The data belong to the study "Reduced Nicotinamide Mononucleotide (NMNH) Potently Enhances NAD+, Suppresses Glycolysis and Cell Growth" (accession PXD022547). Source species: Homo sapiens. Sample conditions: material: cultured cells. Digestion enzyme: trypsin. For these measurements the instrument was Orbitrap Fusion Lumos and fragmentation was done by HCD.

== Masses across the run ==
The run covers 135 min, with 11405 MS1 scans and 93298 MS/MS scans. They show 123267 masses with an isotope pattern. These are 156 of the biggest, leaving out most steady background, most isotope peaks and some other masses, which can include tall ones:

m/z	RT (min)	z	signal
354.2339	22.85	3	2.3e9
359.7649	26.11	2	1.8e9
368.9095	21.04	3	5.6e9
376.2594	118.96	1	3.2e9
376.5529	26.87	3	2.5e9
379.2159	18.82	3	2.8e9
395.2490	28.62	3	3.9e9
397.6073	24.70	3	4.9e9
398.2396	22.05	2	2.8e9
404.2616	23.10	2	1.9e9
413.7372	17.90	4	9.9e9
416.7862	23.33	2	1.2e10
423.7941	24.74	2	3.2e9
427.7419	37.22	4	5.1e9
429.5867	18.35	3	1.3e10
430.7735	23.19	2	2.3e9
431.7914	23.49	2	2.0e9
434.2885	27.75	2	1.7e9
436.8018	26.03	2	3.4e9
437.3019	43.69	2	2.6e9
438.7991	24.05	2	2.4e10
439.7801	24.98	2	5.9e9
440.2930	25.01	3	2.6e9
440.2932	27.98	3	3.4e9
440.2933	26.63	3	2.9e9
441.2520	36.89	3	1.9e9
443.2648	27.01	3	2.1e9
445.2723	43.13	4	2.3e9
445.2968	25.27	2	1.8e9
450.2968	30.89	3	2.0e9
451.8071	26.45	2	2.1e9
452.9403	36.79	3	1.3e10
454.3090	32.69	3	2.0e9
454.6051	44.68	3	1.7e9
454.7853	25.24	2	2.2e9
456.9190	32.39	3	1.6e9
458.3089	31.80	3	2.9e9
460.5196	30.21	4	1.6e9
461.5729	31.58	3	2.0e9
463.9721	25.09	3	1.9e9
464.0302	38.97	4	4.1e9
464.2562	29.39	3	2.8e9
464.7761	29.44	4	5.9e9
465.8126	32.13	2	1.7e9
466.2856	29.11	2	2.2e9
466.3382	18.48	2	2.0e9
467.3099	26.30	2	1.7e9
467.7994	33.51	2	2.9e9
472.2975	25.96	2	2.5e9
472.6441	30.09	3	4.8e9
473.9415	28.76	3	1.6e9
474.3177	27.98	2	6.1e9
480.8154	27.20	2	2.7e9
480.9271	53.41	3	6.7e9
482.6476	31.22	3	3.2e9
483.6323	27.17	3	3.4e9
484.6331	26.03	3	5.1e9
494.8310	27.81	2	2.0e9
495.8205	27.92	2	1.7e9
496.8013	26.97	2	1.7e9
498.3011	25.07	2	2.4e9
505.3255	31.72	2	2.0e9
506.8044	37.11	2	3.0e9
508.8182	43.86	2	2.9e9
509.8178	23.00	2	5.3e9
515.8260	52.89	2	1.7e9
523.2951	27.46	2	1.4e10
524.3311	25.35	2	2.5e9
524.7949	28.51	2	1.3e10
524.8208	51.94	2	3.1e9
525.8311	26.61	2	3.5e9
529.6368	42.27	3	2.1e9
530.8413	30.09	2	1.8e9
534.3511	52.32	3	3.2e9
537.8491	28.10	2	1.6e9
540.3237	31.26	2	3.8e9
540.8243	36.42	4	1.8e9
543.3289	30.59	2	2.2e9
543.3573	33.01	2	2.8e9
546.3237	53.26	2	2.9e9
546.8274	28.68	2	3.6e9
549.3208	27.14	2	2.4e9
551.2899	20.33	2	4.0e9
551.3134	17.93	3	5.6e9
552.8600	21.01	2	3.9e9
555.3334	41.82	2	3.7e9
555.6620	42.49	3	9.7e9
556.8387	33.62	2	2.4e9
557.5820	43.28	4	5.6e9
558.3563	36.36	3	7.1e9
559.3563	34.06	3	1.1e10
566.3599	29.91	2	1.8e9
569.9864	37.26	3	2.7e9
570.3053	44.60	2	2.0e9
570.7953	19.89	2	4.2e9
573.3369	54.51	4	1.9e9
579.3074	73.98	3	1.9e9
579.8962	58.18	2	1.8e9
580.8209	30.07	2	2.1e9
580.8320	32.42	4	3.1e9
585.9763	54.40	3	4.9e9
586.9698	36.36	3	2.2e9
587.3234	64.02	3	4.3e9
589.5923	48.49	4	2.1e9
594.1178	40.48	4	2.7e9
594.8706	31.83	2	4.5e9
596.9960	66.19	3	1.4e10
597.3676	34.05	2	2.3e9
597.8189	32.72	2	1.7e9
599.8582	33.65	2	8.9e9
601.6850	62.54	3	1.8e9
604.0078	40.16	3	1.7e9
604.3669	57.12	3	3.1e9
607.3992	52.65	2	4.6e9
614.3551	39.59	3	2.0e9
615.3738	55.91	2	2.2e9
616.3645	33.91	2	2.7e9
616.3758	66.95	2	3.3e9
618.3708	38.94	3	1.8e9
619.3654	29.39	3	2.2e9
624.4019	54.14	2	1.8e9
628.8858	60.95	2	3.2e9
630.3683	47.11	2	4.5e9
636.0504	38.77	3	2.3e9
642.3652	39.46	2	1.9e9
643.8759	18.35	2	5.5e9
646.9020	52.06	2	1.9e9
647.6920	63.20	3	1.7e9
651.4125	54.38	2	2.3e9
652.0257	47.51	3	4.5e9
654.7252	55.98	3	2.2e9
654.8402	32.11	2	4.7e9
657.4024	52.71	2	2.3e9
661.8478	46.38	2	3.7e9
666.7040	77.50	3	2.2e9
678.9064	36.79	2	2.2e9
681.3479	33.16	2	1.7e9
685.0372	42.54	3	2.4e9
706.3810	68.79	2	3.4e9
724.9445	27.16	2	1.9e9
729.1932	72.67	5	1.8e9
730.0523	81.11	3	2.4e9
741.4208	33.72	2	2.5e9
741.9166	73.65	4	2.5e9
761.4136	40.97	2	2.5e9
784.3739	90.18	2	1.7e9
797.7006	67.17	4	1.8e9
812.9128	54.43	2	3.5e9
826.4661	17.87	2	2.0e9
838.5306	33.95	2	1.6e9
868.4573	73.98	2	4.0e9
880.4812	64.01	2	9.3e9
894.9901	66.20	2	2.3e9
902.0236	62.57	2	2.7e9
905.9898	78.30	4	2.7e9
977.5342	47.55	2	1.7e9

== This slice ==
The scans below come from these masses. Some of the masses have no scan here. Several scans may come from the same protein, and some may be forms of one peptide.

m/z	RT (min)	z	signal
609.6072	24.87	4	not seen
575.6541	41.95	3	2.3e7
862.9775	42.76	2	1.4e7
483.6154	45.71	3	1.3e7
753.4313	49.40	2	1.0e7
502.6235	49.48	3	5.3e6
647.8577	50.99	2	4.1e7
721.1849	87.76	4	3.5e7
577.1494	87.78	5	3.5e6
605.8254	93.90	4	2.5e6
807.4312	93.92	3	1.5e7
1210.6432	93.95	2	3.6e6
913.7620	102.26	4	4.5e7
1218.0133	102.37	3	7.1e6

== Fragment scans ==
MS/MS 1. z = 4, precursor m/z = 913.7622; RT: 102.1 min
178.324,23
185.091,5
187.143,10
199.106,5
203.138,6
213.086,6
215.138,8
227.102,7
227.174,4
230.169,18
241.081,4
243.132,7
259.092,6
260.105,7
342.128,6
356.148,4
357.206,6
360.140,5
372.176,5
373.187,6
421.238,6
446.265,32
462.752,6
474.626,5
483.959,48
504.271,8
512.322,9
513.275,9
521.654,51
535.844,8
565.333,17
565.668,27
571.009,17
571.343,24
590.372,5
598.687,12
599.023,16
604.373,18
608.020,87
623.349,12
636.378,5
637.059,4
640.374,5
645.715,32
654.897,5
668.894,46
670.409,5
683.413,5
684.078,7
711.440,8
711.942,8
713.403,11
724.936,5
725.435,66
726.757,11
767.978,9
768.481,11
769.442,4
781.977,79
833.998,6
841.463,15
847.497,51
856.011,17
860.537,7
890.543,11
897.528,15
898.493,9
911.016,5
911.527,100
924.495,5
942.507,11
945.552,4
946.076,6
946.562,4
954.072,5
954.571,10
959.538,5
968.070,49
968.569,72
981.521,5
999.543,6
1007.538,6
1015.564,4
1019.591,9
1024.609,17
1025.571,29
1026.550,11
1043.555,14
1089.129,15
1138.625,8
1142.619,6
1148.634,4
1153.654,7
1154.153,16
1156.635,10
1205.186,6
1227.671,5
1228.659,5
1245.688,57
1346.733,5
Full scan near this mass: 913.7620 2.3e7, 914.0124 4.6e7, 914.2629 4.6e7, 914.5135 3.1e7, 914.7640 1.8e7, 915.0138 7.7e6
Interpretation: (tmt)-IC(cam)K(tmt)PLHELIMQLLEETPEEK(tmt)QTTIA, probability 99%
From: Platelet-activating factor acetylhydrolase IB subunit alpha2 (PAFAH1B2, P68402)
Ion assignments: 187.143 internal TI-CO | 199.106 internal TP | 203.138 y2 | 215.138 internal TI | 227.102 internal PE | 227.174 internal LI | 230.169 tag ion | 241.081 internal EE-H2O | 243.132 internal EL | 259.092 internal EE | 260.105 internal MQ | 342.128 internal EET-H2O | 360.140 internal EET | 372.176 internal LEE | 373.187 internal IMQ | 446.265 b7^3 | 483.959 b8^3 | 521.654 b9^3 | 535.844 b5^2 | 565.333 b10^3 | 565.668 b10^3 isotope | 604.373 b6^2 | 608.020 b11^3 | 623.349 y9^2 | 645.715 b12^3 | 668.894 b7^2 | 683.413 b13^3 | 713.403 internal PEEK(tmt) | 725.435 b8^2 | 769.442 b15^3 | 781.977 b9^2 | 841.463 internal PEEK(tmt)Q | 847.497 b10^2 | 860.537 b3 | 890.543 y6 | 911.527 b11^2 | 942.507 internal PEEK(tmt)QT | 968.070 b12^2 | 968.569 b12^2 isotope | 1019.591 y7 | 1024.609 b13^2 | 1089.129 b14^2 | 1148.634 y8 | 1153.654 b15^2 | 1154.153 b15^2 isotope | 1227.671 y9-H2O | 1228.659 y9-NH3 | 1245.688 y9 | 1346.733 y10

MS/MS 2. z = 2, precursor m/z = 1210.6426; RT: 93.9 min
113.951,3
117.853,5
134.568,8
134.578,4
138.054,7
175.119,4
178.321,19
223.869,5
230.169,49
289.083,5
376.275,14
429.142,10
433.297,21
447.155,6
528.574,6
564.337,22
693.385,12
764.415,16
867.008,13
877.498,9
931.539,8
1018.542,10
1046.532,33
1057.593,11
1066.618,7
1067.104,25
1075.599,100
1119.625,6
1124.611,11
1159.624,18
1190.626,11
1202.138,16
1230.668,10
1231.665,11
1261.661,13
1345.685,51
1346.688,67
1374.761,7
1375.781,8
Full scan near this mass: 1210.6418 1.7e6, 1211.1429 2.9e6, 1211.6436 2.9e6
Interpretation: (ac)-MDASLEK(tmt)IADPTLAEMGK(tmt), probability 99%
From: Pyridoxal-dependent decarboxylase domain-containing protein 1 (PDXDC1, Q6P996) (or a close relative)
Ion assignments: 230.169 tag ion | 289.083 b2 | 376.275 y1 | 429.142 b4-H2O | 433.297 y2 | 447.155 b4 | 564.337 y3 | 693.385 y4 | 764.415 y5 | 877.498 y6 | 1018.542 a7 | 1046.532 b7 | 1057.593 y8-H2O | 1066.618 y16^2 | 1075.599 y8 | 1159.624 b8 | 1190.626 y9 | 1202.138 precursor-NH3^2 | 1230.668 b9 | 1231.665 b9 isotope | 1261.661 y10 | 1345.685 b10 | 1346.688 b10 isotope | 1374.761 y11

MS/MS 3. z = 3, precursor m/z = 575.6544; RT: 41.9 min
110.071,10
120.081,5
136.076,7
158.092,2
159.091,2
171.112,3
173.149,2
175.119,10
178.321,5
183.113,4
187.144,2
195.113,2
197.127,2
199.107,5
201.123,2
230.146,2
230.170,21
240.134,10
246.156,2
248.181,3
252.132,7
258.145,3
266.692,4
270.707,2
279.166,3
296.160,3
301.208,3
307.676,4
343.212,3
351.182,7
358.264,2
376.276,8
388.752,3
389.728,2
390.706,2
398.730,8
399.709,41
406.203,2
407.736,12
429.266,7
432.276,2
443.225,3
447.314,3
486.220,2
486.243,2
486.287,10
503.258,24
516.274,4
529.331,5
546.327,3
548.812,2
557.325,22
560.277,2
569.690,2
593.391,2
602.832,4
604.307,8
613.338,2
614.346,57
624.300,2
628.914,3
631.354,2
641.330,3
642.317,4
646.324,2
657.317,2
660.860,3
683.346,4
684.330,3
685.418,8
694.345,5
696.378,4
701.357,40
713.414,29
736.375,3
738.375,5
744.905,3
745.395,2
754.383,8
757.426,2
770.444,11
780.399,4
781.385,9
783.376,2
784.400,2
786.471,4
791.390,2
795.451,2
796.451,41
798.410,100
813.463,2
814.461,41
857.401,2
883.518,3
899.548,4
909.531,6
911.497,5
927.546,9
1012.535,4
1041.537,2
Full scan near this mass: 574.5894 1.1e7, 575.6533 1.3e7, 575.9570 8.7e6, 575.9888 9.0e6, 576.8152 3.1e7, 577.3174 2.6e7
Interpretation: (tmt)-AQGAGVTLPPTPSGSR, probability 99%
From: Pyridoxal-dependent decarboxylase domain-containing protein 1 (PDXDC1, Q6P996)
Ion assignments: 158.092 y1-NH3 | 171.112 internal PT-CO | 175.119 y1 | 183.113 internal VT-H2O | 195.113 internal PP | 199.107 internal PT | 201.123 internal VT | 230.170 tag ion | 240.134 internal GVT-H2O | 252.132 y5^2 | 258.145 internal GVT | 296.160 internal PPT | 301.208 b1 | 351.182 y7^2 | 390.706 y8-H2O^2 | 399.709 y8^2 | 406.203 y4 | 429.266 b2 | 486.287 b3 | 503.258 y5 | 529.331 a4 | 557.325 b4 | 604.307 y6 | 614.346 b5 | 683.346 y7-H2O | 684.330 y7-NH3 | 685.418 a6 | 701.357 y7 | 713.414 b6 | 780.399 y8-H2O | 781.385 y8-NH3 | 786.471 a7 | 796.451 b7-H2O | 798.410 y8 | 814.461 b7 | 899.548 a8 | 909.531 b8-H2O | 911.497 y9 | 927.546 b8 | 1012.535 y10

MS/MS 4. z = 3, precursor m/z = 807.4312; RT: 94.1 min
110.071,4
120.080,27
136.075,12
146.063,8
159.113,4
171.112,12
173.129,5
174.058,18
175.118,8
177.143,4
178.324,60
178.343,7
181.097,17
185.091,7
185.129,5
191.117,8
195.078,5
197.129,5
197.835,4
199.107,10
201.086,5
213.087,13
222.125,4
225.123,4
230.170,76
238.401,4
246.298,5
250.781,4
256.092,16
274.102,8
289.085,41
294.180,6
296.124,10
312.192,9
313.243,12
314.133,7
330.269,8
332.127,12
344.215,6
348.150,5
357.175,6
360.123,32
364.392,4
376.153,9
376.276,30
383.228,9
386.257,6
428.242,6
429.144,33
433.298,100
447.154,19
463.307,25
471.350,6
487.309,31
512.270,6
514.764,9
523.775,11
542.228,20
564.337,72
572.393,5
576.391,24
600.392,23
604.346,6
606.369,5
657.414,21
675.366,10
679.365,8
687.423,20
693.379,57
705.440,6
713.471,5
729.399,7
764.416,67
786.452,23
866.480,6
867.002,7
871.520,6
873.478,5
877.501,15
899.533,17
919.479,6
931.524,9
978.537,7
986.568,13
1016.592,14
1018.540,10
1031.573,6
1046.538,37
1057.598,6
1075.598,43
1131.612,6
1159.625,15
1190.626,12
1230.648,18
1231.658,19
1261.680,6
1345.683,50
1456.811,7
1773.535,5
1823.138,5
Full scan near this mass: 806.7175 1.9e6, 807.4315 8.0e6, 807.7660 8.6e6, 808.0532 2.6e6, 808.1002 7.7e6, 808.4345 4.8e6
Same neutral mass as scan 2, in a different charge state and at about the same time. Recurring here: scan 2's y1, y2, y3, y4, y5, y6, y8 and y9.
Interpretation: (ac)-MDASLEK(tmt)IADPTLAEMGK(tmt), probability 99%
From: Pyridoxal-dependent decarboxylase domain-containing protein 1 (PDXDC1, Q6P996) (or a close relative)
Ion assignments: 146.063 a1 | 171.112 internal PT-CO | 174.058 b1 | 181.097 internal PT-H2O | 185.091 internal DP-CO | 185.129 internal IA | 199.107 internal PT | 201.086 internal AE | 213.087 internal DP | 230.170 tag ion | 256.092 internal DAS-H2O | 274.102 internal DAS | 289.085 b2 | 294.180 internal PTL-H2O | 296.124 internal DPT-H2O | 312.192 internal PTL | 314.133 internal DPT | 332.127 a3 | 360.123 b3 | 376.276 y1 | 383.228 internal PTLA | 429.144 b4-H2O | 433.298 y2 | 447.154 b4 | 471.350 internal K(tmt)I | 487.309 internal EK(tmt) | 512.270 internal PTLAE | 514.764 b7-H2O^2 | 523.775 b7^2 | 542.228 b5-H2O | 564.337 y3 | 600.392 internal LEK(tmt) | 657.414 internal K(tmt)IAD | 675.366 y4-H2O | 679.365 y11-NH3^2 | 687.423 internal SLEK(tmt) | 693.379 y4 | 713.471 internal LEK(tmt)I | 764.416 y5 | 877.501 y6 | 1018.540 a7 | 1046.538 b7 | 1057.598 y8-H2O | 1075.598 y8 | 1159.625 b8 | 1190.626 y9 | 1230.648 b9 | 1231.658 b9 isotope | 1345.683 b10

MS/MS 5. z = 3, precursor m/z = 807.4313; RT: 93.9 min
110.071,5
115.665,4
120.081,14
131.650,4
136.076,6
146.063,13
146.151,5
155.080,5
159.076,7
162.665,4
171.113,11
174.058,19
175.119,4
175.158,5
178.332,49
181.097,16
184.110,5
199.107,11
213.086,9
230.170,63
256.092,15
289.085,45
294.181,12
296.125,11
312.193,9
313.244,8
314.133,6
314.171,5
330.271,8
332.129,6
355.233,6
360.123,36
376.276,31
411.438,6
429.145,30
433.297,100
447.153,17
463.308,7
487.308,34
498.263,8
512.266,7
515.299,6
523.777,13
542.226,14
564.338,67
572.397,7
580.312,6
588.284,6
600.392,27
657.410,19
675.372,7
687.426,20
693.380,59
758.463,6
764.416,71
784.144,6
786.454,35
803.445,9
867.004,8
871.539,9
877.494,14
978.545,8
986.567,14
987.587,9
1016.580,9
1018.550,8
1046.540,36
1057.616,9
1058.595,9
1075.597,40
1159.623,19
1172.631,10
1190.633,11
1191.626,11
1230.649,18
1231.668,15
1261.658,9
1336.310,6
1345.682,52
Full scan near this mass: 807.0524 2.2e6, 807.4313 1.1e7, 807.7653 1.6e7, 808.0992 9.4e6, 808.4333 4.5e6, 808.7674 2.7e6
Same precursor as scan 4 and at about the same time. Shared peaks include that scan's y1, y2, y3, y4, y5, y6, y8 and y9.
Interpretation: (ac)-MDASLEK(tmt)IADPTLAEMGK(tmt), probability 99%
From: Pyridoxal-dependent decarboxylase domain-containing protein 1 (PDXDC1, Q6P996) (or a close relative)
Ion assignments: 146.063 a1 | 159.076 internal AS | 171.113 internal PT-CO | 174.058 b1 | 181.097 internal PT-H2O | 199.107 internal PT | 213.086 internal DP | 230.170 tag ion | 289.085 b2 | 294.181 internal PTL-H2O | 296.125 internal DPT-H2O | 312.193 internal PTL | 314.133 internal DPT | 314.171 internal LAE | 332.129 a3 | 360.123 b3 | 376.276 y1 | 429.145 b4-H2O | 433.297 y2 | 447.153 b4 | 487.308 internal EK(tmt) | 523.777 b7^2 | 542.226 b5-H2O | 564.338 y3 | 580.312 b8^2 | 600.392 internal LEK(tmt) | 657.410 internal K(tmt)IAD | 675.372 y4-H2O | 687.426 internal SLEK(tmt) | 693.380 y4 | 764.416 y5 | 877.494 y6 | 978.545 y7 | 1046.540 b7 | 1057.616 y16-H2O^2 | 1075.597 y8 | 1159.623 b8 | 1172.631 y9-H2O | 1190.633 y9 | 1191.626 y9 isotope | 1230.649 b9 | 1261.658 y10 | 1345.682 b10

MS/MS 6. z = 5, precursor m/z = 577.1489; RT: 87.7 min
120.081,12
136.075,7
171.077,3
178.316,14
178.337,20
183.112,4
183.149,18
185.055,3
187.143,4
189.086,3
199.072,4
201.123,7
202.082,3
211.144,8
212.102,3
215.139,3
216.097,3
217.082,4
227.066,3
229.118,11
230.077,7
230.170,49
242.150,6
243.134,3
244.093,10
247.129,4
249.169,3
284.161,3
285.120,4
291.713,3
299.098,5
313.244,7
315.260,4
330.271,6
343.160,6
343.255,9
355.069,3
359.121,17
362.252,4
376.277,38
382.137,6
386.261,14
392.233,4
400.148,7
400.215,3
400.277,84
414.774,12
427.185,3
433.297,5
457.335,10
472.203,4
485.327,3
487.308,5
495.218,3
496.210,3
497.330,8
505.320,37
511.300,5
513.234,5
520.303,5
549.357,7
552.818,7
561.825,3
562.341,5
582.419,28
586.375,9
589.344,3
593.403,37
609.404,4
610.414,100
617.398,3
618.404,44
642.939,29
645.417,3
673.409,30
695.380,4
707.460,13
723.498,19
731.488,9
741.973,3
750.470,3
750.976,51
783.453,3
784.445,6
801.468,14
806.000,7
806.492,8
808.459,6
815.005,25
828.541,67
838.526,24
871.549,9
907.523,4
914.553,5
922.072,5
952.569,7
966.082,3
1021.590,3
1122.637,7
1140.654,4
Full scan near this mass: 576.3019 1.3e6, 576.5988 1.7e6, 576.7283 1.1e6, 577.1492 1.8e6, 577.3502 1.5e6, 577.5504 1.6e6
Interpretation: (tmt)-IGPILDNSTLQSEVK(tmt)PILEK(tmt), probability 99%
From: Serine/threonine-protein phosphatase 2A 65 kDa regulatory subunit A alpha isoform (PPP2R1A, P30153)
Ion assignments: 171.077 internal ST-H2O | 183.149 internal PI-CO | 187.143 internal TL-CO | 189.086 internal ST | 199.072 internal SE-H2O | 201.123 internal LD-CO | 202.082 internal NS | 211.144 internal PI | 215.139 internal TL | 216.097 internal QS | 217.082 internal SE | 229.118 internal LD | 230.077 internal DN | 230.170 tag ion | 242.150 internal LQ | 243.134 internal LE | 315.260 a1 | 343.160 internal LDN | 343.255 b1 | 376.277 y1 | 400.277 b2 | 414.774 y5^2 | 457.335 internal VK(tmt) | 487.308 y2-H2O | 497.330 b3 | 505.320 y2 | 582.419 a4 | 586.375 internal EVK(tmt) | 593.403 y6^2 | 610.414 b4 | 618.404 y3 | 642.939 y7^2 | 673.409 internal SEVK(tmt) | 707.460 y8^2 | 723.498 b5 | 731.488 y4 | 741.973 y9-H2O^2 | 750.976 y9^2 | 806.000 y10-H2O^2 | 806.492 y10-NH3^2 | 815.005 y10^2 | 828.541 y5 | 838.526 b6 | 871.549 y11^2 | 922.072 y12^2 | 952.569 b7 | 1021.590 b8-H2O | 1122.637 b9-H2O | 1140.654 b9

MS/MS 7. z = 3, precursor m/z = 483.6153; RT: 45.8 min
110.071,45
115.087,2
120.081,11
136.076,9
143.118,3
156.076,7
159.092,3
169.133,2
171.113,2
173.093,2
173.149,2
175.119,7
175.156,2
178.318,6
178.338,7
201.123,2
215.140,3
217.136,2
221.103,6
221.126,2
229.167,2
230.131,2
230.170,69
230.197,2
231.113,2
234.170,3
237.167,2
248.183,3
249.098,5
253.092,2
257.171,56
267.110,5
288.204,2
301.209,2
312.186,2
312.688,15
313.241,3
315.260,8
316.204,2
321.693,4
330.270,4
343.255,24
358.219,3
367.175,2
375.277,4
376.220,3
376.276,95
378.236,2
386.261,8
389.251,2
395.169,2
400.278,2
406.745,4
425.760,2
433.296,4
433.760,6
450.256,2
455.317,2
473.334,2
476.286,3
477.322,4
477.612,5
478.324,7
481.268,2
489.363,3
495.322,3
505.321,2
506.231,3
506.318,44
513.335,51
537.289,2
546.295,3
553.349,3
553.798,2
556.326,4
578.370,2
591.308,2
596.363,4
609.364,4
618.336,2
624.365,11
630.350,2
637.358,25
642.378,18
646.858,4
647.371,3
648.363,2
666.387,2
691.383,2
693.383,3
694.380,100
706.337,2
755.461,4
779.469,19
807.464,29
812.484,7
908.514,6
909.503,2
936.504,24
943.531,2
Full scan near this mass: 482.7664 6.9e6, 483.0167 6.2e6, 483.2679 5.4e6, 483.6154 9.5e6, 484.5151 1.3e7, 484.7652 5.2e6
Interpretation: (tmt)-LYMGLEHK(tmt), probability 99%
From: N-lysine methyltransferase SMYD2 (SMYD2, Q9NRG4)
Ion assignments: 110.071 H immonium | 136.076 Y immonium | 143.118 internal GL-CO | 171.113 internal GL | 230.170 tag ion | 249.098 internal EH-H2O | 257.171 y2^2 | 267.110 internal EH | 312.688 y3-H2O^2 | 315.260 a1 | 321.693 y3^2 | 343.255 b1 | 376.276 y1 | 378.236 y4^2 | 406.745 y5^2 | 477.612 precursor-H2O^3 | 478.324 a2 | 495.322 y2-H2O | 506.318 b2 | 513.335 y2 | 537.289 b7^2 | 553.798 y7^2 | 609.364 a3 | 624.365 y3-H2O | 637.358 b3 | 642.378 y3 | 666.387 a4 | 694.380 b4 | 755.461 y4 | 779.469 a5 | 807.464 b5 | 812.484 y5 | 908.514 a6 | 936.504 b6 | 943.531 y6

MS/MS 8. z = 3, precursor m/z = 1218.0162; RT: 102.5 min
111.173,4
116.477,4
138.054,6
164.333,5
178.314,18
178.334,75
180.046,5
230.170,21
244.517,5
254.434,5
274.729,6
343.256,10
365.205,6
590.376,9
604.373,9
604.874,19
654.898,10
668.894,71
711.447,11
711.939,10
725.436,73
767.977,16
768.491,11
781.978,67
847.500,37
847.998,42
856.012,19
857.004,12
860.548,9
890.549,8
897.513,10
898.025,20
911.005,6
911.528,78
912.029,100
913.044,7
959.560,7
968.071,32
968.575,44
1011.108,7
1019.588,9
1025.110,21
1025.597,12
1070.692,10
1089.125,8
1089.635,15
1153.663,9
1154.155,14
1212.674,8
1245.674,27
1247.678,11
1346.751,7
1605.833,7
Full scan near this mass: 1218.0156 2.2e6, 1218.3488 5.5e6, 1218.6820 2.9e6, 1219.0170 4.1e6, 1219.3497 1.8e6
The same neutral mass as scan 1, in a different charge state and at about the same time. Shared peaks include scan 1's b11^2, b12^2, b14^2, b15^2, y6, y7, y9 and y10.
Interpretation: (tmt)-IC(cam)K(tmt)PLHELIMQLLEETPEEK(tmt)QTTIA, probability 99%
From: Platelet-activating factor acetylhydrolase IB subunit alpha2 (PAFAH1B2, P68402)
Ion assignments: 230.170 tag ion | 343.256 b1 | 604.373 b6^2 | 668.894 b7^2 | 725.436 b8^2 | 781.978 b9^2 | 847.500 b10^2 | 847.998 b10^2 isotope | 860.548 b3 | 890.549 y6 | 911.528 b11^2 | 912.029 b11^2 isotope | 959.560 b12-NH3^2 | 968.071 b12^2 | 968.575 b12^2 isotope | 1019.588 y7 | 1070.692 b5 | 1089.125 b14^2 | 1089.635 b14^2 isotope | 1153.663 b15^2 | 1154.155 b15^2 isotope | 1245.674 y9 | 1346.751 y10

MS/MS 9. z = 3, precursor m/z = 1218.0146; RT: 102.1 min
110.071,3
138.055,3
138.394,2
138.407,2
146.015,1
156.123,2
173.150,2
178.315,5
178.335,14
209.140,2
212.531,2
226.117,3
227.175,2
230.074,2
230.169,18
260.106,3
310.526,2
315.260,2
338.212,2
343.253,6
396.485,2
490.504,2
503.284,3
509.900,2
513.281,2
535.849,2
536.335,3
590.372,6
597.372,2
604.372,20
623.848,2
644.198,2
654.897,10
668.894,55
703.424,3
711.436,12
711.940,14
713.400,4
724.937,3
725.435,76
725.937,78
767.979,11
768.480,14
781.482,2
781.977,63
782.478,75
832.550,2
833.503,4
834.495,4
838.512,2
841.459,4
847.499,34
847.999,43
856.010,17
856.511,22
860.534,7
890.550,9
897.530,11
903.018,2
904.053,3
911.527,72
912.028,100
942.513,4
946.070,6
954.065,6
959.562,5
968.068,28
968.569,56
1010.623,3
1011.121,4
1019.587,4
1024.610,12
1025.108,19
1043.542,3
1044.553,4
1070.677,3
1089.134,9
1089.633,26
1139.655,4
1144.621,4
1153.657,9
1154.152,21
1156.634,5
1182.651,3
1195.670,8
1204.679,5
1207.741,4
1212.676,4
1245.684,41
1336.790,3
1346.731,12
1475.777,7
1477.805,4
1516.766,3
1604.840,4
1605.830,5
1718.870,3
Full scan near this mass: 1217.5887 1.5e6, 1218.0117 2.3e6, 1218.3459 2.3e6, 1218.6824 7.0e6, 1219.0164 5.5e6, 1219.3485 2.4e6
The same neutral mass as scan 1, at another charge and at about the same time. Shared peaks include that scan's b12^2, b13^2, b14^2, b15^2, y6, y7, y9 and y10.
Interpretation: (tmt)-IC(cam)K(tmt)PLHELIMQLLEETPEEK(tmt)QTTIA, probability 99%
From: Platelet-activating factor acetylhydrolase IB subunit alpha2 (PAFAH1B2, P68402)
Ion assignments: 110.071 H immonium | 227.175 internal LI | 230.169 tag ion | 260.106 internal MQ | 315.260 a1 | 343.253 b1 | 503.284 b2 | 535.849 b5^2 | 604.372 b6^2 | 668.894 b7^2 | 713.400 internal PEEK(tmt) | 725.435 b8^2 | 725.937 b8^2 isotope | 781.977 b9^2 | 782.478 b9^2 isotope | 832.550 a3 | 841.459 internal PEEK(tmt)Q | 847.499 b10^2 | 847.999 b10^2 isotope | 860.534 b3 | 890.550 y6 | 903.018 b11-NH3^2 | 911.527 b11^2 | 912.028 b11^2 isotope | 942.513 internal PEEK(tmt)QT | 959.562 b12-NH3^2 | 968.068 b12^2 | 968.569 b12^2 isotope | 1019.587 y7 | 1024.610 b13^2 | 1025.108 b13^2 isotope | 1070.677 b5 | 1089.134 b14^2 | 1153.657 b15^2 | 1154.152 b15^2 isotope | 1195.670 b16-NH3^2 | 1207.741 b6 | 1245.684 y9 | 1336.790 b7 | 1346.731 y10 | 1475.777 y11

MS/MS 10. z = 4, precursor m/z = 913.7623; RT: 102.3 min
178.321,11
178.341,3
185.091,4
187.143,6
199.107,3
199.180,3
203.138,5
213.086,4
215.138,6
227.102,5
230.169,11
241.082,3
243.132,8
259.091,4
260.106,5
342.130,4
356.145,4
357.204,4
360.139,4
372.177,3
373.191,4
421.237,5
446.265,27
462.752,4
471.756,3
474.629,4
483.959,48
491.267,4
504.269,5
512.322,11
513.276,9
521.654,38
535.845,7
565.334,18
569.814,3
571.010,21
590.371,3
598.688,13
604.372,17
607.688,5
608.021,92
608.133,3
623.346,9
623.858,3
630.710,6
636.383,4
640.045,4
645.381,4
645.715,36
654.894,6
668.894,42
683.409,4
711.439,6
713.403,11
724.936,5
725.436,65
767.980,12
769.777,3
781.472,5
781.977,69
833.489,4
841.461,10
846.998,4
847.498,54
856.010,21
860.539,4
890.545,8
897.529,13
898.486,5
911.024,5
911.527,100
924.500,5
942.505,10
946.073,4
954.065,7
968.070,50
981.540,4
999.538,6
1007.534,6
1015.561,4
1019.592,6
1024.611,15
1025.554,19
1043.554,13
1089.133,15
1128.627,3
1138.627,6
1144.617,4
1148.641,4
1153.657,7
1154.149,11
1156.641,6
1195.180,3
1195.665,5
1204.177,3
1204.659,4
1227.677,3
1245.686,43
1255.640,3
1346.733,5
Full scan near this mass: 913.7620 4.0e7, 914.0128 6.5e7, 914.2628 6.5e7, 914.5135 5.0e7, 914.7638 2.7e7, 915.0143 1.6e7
Same precursor as scan 1 and at about the same time. The peaks in common include that scan's b15^2, y2, y6, y7, y8, y9, y9^2 and y10.
Interpretation: (tmt)-IC(cam)K(tmt)PLHELIMQLLEETPEEK(tmt)QTTIA, probability 99%
From: Platelet-activating factor acetylhydrolase IB subunit alpha2 (PAFAH1B2, P68402)
Ion assignments: 187.143 internal TI-CO | 199.107 internal TP | 203.138 y2 | 215.138 internal TI | 227.102 internal PE | 230.169 tag ion | 241.082 internal EE-H2O | 243.132 internal EL | 259.091 internal EE | 260.106 internal MQ | 342.130 internal EET-H2O | 356.145 internal PEE | 360.139 internal EET | 372.177 internal LEE | 373.191 internal IMQ | 446.265 b7^3 | 483.959 b8^3 | 521.654 b9^3 | 535.845 b5^2 | 565.334 b10^3 | 604.372 b6^2 | 608.021 b11^3 | 623.346 y9^2 | 645.715 b12^3 | 668.894 b7^2 | 683.409 b13^3 | 713.403 internal PEEK(tmt) | 725.436 b8^2 | 781.977 b9^2 | 841.461 internal PEEK(tmt)Q | 847.498 b10^2 | 860.539 b3 | 890.545 y6 | 911.527 b11^2 | 942.505 internal PEEK(tmt)QT | 968.070 b12^2 | 1019.592 y7 | 1024.611 b13^2 | 1089.133 b14^2 | 1148.641 y8 | 1153.657 b15^2 | 1154.149 b15^2 isotope | 1195.180 b16-H2O^2 | 1195.665 b16-NH3^2 | 1204.177 b16^2 | 1227.677 y9-H2O | 1245.686 y9 | 1346.733 y10

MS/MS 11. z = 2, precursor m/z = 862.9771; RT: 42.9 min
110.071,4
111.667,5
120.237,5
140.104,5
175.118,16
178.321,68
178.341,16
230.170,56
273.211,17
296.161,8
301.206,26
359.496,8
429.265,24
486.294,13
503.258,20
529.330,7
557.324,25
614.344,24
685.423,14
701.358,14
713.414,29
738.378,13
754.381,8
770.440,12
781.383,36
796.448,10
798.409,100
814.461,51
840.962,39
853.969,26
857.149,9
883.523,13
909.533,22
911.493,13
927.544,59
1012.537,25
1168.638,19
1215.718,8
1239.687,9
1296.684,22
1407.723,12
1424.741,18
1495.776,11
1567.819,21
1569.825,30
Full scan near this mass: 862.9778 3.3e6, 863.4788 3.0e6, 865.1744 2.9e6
Same neutral mass as scan 3, in a different charge state. The peaks in common include scan 3's b7, b8, y1, y5, y7, y8, y9 and y10.
Interpretation: (tmt)-AQGAGVTLPPTPSGSR, probability 99%
From: Pyridoxal-dependent decarboxylase domain-containing protein 1 (PDXDC1, Q6P996)
Ion assignments: 175.118 y1 | 230.170 tag ion | 273.211 a1 | 296.161 internal PPT | 301.206 b1 | 429.265 b2 | 503.258 y5 | 529.330 a4 | 557.324 b4 | 614.344 b5 | 685.423 a6 | 701.358 y7 | 713.414 b6 | 781.383 y8-NH3 | 796.448 b7-H2O | 798.409 y8 | 814.461 b7 | 853.969 precursor-H2O^2 | 909.533 b8-H2O | 911.493 y9 | 927.544 b8 | 1012.537 y10 | 1168.638 y12 | 1296.684 y14 | 1407.723 y15-NH3 | 1424.741 y15

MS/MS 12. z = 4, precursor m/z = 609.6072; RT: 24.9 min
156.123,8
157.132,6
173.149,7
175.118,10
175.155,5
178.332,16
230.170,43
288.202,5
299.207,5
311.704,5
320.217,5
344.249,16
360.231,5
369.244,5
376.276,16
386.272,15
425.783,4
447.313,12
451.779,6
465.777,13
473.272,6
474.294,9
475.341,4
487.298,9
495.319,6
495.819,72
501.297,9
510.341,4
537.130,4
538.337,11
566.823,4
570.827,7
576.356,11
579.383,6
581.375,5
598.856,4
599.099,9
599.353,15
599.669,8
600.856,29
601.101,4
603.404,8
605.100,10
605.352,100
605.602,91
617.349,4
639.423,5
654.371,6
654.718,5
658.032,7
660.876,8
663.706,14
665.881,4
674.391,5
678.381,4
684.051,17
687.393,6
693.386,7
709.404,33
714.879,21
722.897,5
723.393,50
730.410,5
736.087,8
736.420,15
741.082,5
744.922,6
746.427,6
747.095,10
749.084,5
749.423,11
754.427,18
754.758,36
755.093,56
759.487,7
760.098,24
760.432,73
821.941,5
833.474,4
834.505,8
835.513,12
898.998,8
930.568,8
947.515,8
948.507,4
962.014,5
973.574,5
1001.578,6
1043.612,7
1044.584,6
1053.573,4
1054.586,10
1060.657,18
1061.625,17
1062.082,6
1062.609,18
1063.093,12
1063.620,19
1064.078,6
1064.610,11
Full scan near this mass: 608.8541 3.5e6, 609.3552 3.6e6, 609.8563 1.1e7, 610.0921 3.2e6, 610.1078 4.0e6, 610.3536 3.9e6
Interpretation: (tmt)-RPRPPNAPSQDGK(tmt)EAK(tmt), probability 99%
From: Y-box-binding protein 3 (YBX3, P16989)
Ion assignments: 230.170 tag ion | 311.704 b3-NH3^2 | 320.217 b3^2 | 360.231 b4-NH3^2 | 376.276 y1 | 386.272 b1 | 447.313 y2 | 465.777 b6-NH3^2 | 473.272 y9^3 | 474.294 b6^2 | 495.819 y5^2 | 501.297 b7-NH3^2 | 576.356 y3 | 599.669 y13^3 | 605.100 precursor-H2O^4 | 605.352 precursor-NH3^4 | 605.602 precursor-NH3^4 isotope | 639.423 b3 | 660.876 y8^2 | 663.706 b14^3 | 665.881 b10^2 | 684.051 y15^3 | 687.393 b15^3 | 709.404 y9^2 | 714.879 b11-NH3^2 | 723.393 b11^2 | 736.420 y10-NH3^2 | 744.922 y10^2 | 898.998 y13^2 | 1001.578 b7-NH3

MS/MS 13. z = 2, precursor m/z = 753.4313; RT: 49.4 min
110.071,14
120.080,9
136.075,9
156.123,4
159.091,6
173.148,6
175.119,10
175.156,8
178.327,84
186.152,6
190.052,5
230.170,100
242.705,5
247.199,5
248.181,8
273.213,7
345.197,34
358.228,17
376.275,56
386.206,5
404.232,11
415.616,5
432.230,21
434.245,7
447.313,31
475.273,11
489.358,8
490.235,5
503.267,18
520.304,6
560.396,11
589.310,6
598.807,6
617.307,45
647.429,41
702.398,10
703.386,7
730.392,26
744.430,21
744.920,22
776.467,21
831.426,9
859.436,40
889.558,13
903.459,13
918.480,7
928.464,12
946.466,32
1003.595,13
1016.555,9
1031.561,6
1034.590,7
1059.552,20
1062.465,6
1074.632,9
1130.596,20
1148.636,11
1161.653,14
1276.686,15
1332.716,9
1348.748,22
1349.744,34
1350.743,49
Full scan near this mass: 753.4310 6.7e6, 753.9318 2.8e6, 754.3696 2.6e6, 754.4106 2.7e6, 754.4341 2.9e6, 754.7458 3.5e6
Interpretation: (tmt)-DSANLESLAK(tmt), probability 99%
From: Dual specificity protein phosphatase 9 (DUSP9, Q99956)
Ion assignments: 230.170 tag ion | 345.197 b1 | 376.275 y1 | 404.232 a2 | 432.230 b2 | 447.313 y2 | 475.273 a3 | 503.267 b3 | 560.396 y3 | 589.310 a4 | 617.307 b4 | 647.429 y4 | 702.398 a5 | 730.392 b5 | 744.430 precursor-H2O^2 | 744.920 precursor-NH3^2 | 776.467 y5 | 859.436 b6 | 889.558 y6 | 928.464 b7-H2O | 946.466 b7 | 1003.595 y7 | 1031.561 a8 | 1059.552 b8 | 1074.632 y8 | 1130.596 b9 | 1161.653 y9

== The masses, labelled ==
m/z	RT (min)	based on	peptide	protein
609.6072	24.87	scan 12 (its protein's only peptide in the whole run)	(tmt)-RPRPPNAPSQDGK(tmt)EAK(tmt)	YBX3 (rests on one peptide)
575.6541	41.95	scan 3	(tmt)-AQGAGVTLPPTPSGSR	PDXDC1
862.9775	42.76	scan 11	(tmt)-AQGAGVTLPPTPSGSR	PDXDC1
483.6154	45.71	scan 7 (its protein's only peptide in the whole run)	(tmt)-LYMGLEHK(tmt)	SMYD2 (rests on one peptide)
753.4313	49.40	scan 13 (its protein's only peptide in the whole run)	(tmt)-DSANLESLAK(tmt)	DUSP9 (rests on one peptide)
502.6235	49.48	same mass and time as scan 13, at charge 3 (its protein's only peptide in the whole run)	(tmt)-DSANLESLAK(tmt)	DUSP9 (rests on one peptide)
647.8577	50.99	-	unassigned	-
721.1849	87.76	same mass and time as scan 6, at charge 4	(tmt)-IGPILDNSTLQSEVK(tmt)PILEK(tmt)	PPP2R1A
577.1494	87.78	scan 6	(tmt)-IGPILDNSTLQSEVK(tmt)PILEK(tmt)	PPP2R1A
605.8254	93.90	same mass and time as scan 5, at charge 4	(ac)-MDASLEK(tmt)IADPTLAEMGK(tmt)	PDXDC1 (or a close relative)
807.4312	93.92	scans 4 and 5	(ac)-MDASLEK(tmt)IADPTLAEMGK(tmt)	PDXDC1 (or a close relative)
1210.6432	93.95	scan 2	(ac)-MDASLEK(tmt)IADPTLAEMGK(tmt)	PDXDC1 (or a close relative)
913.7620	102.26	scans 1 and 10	(tmt)-IC(cam)K(tmt)PLHELIMQLLEETPEEK(tmt)QTTIA	PAFAH1B2
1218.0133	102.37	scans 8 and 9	(tmt)-IC(cam)K(tmt)PLHELIMQLLEETPEEK(tmt)QTTIA	PAFAH1B2

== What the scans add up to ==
- Scans 2, 3, 4, 5 and 11: 2 peptides of Pyridoxal-dependent decarboxylase domain-containing protein 1 (PDXDC1, Q6P996). These scans cover residues 1-18 and 681-696 of its 788 residues. 1 of the peptides could also come from a close relative.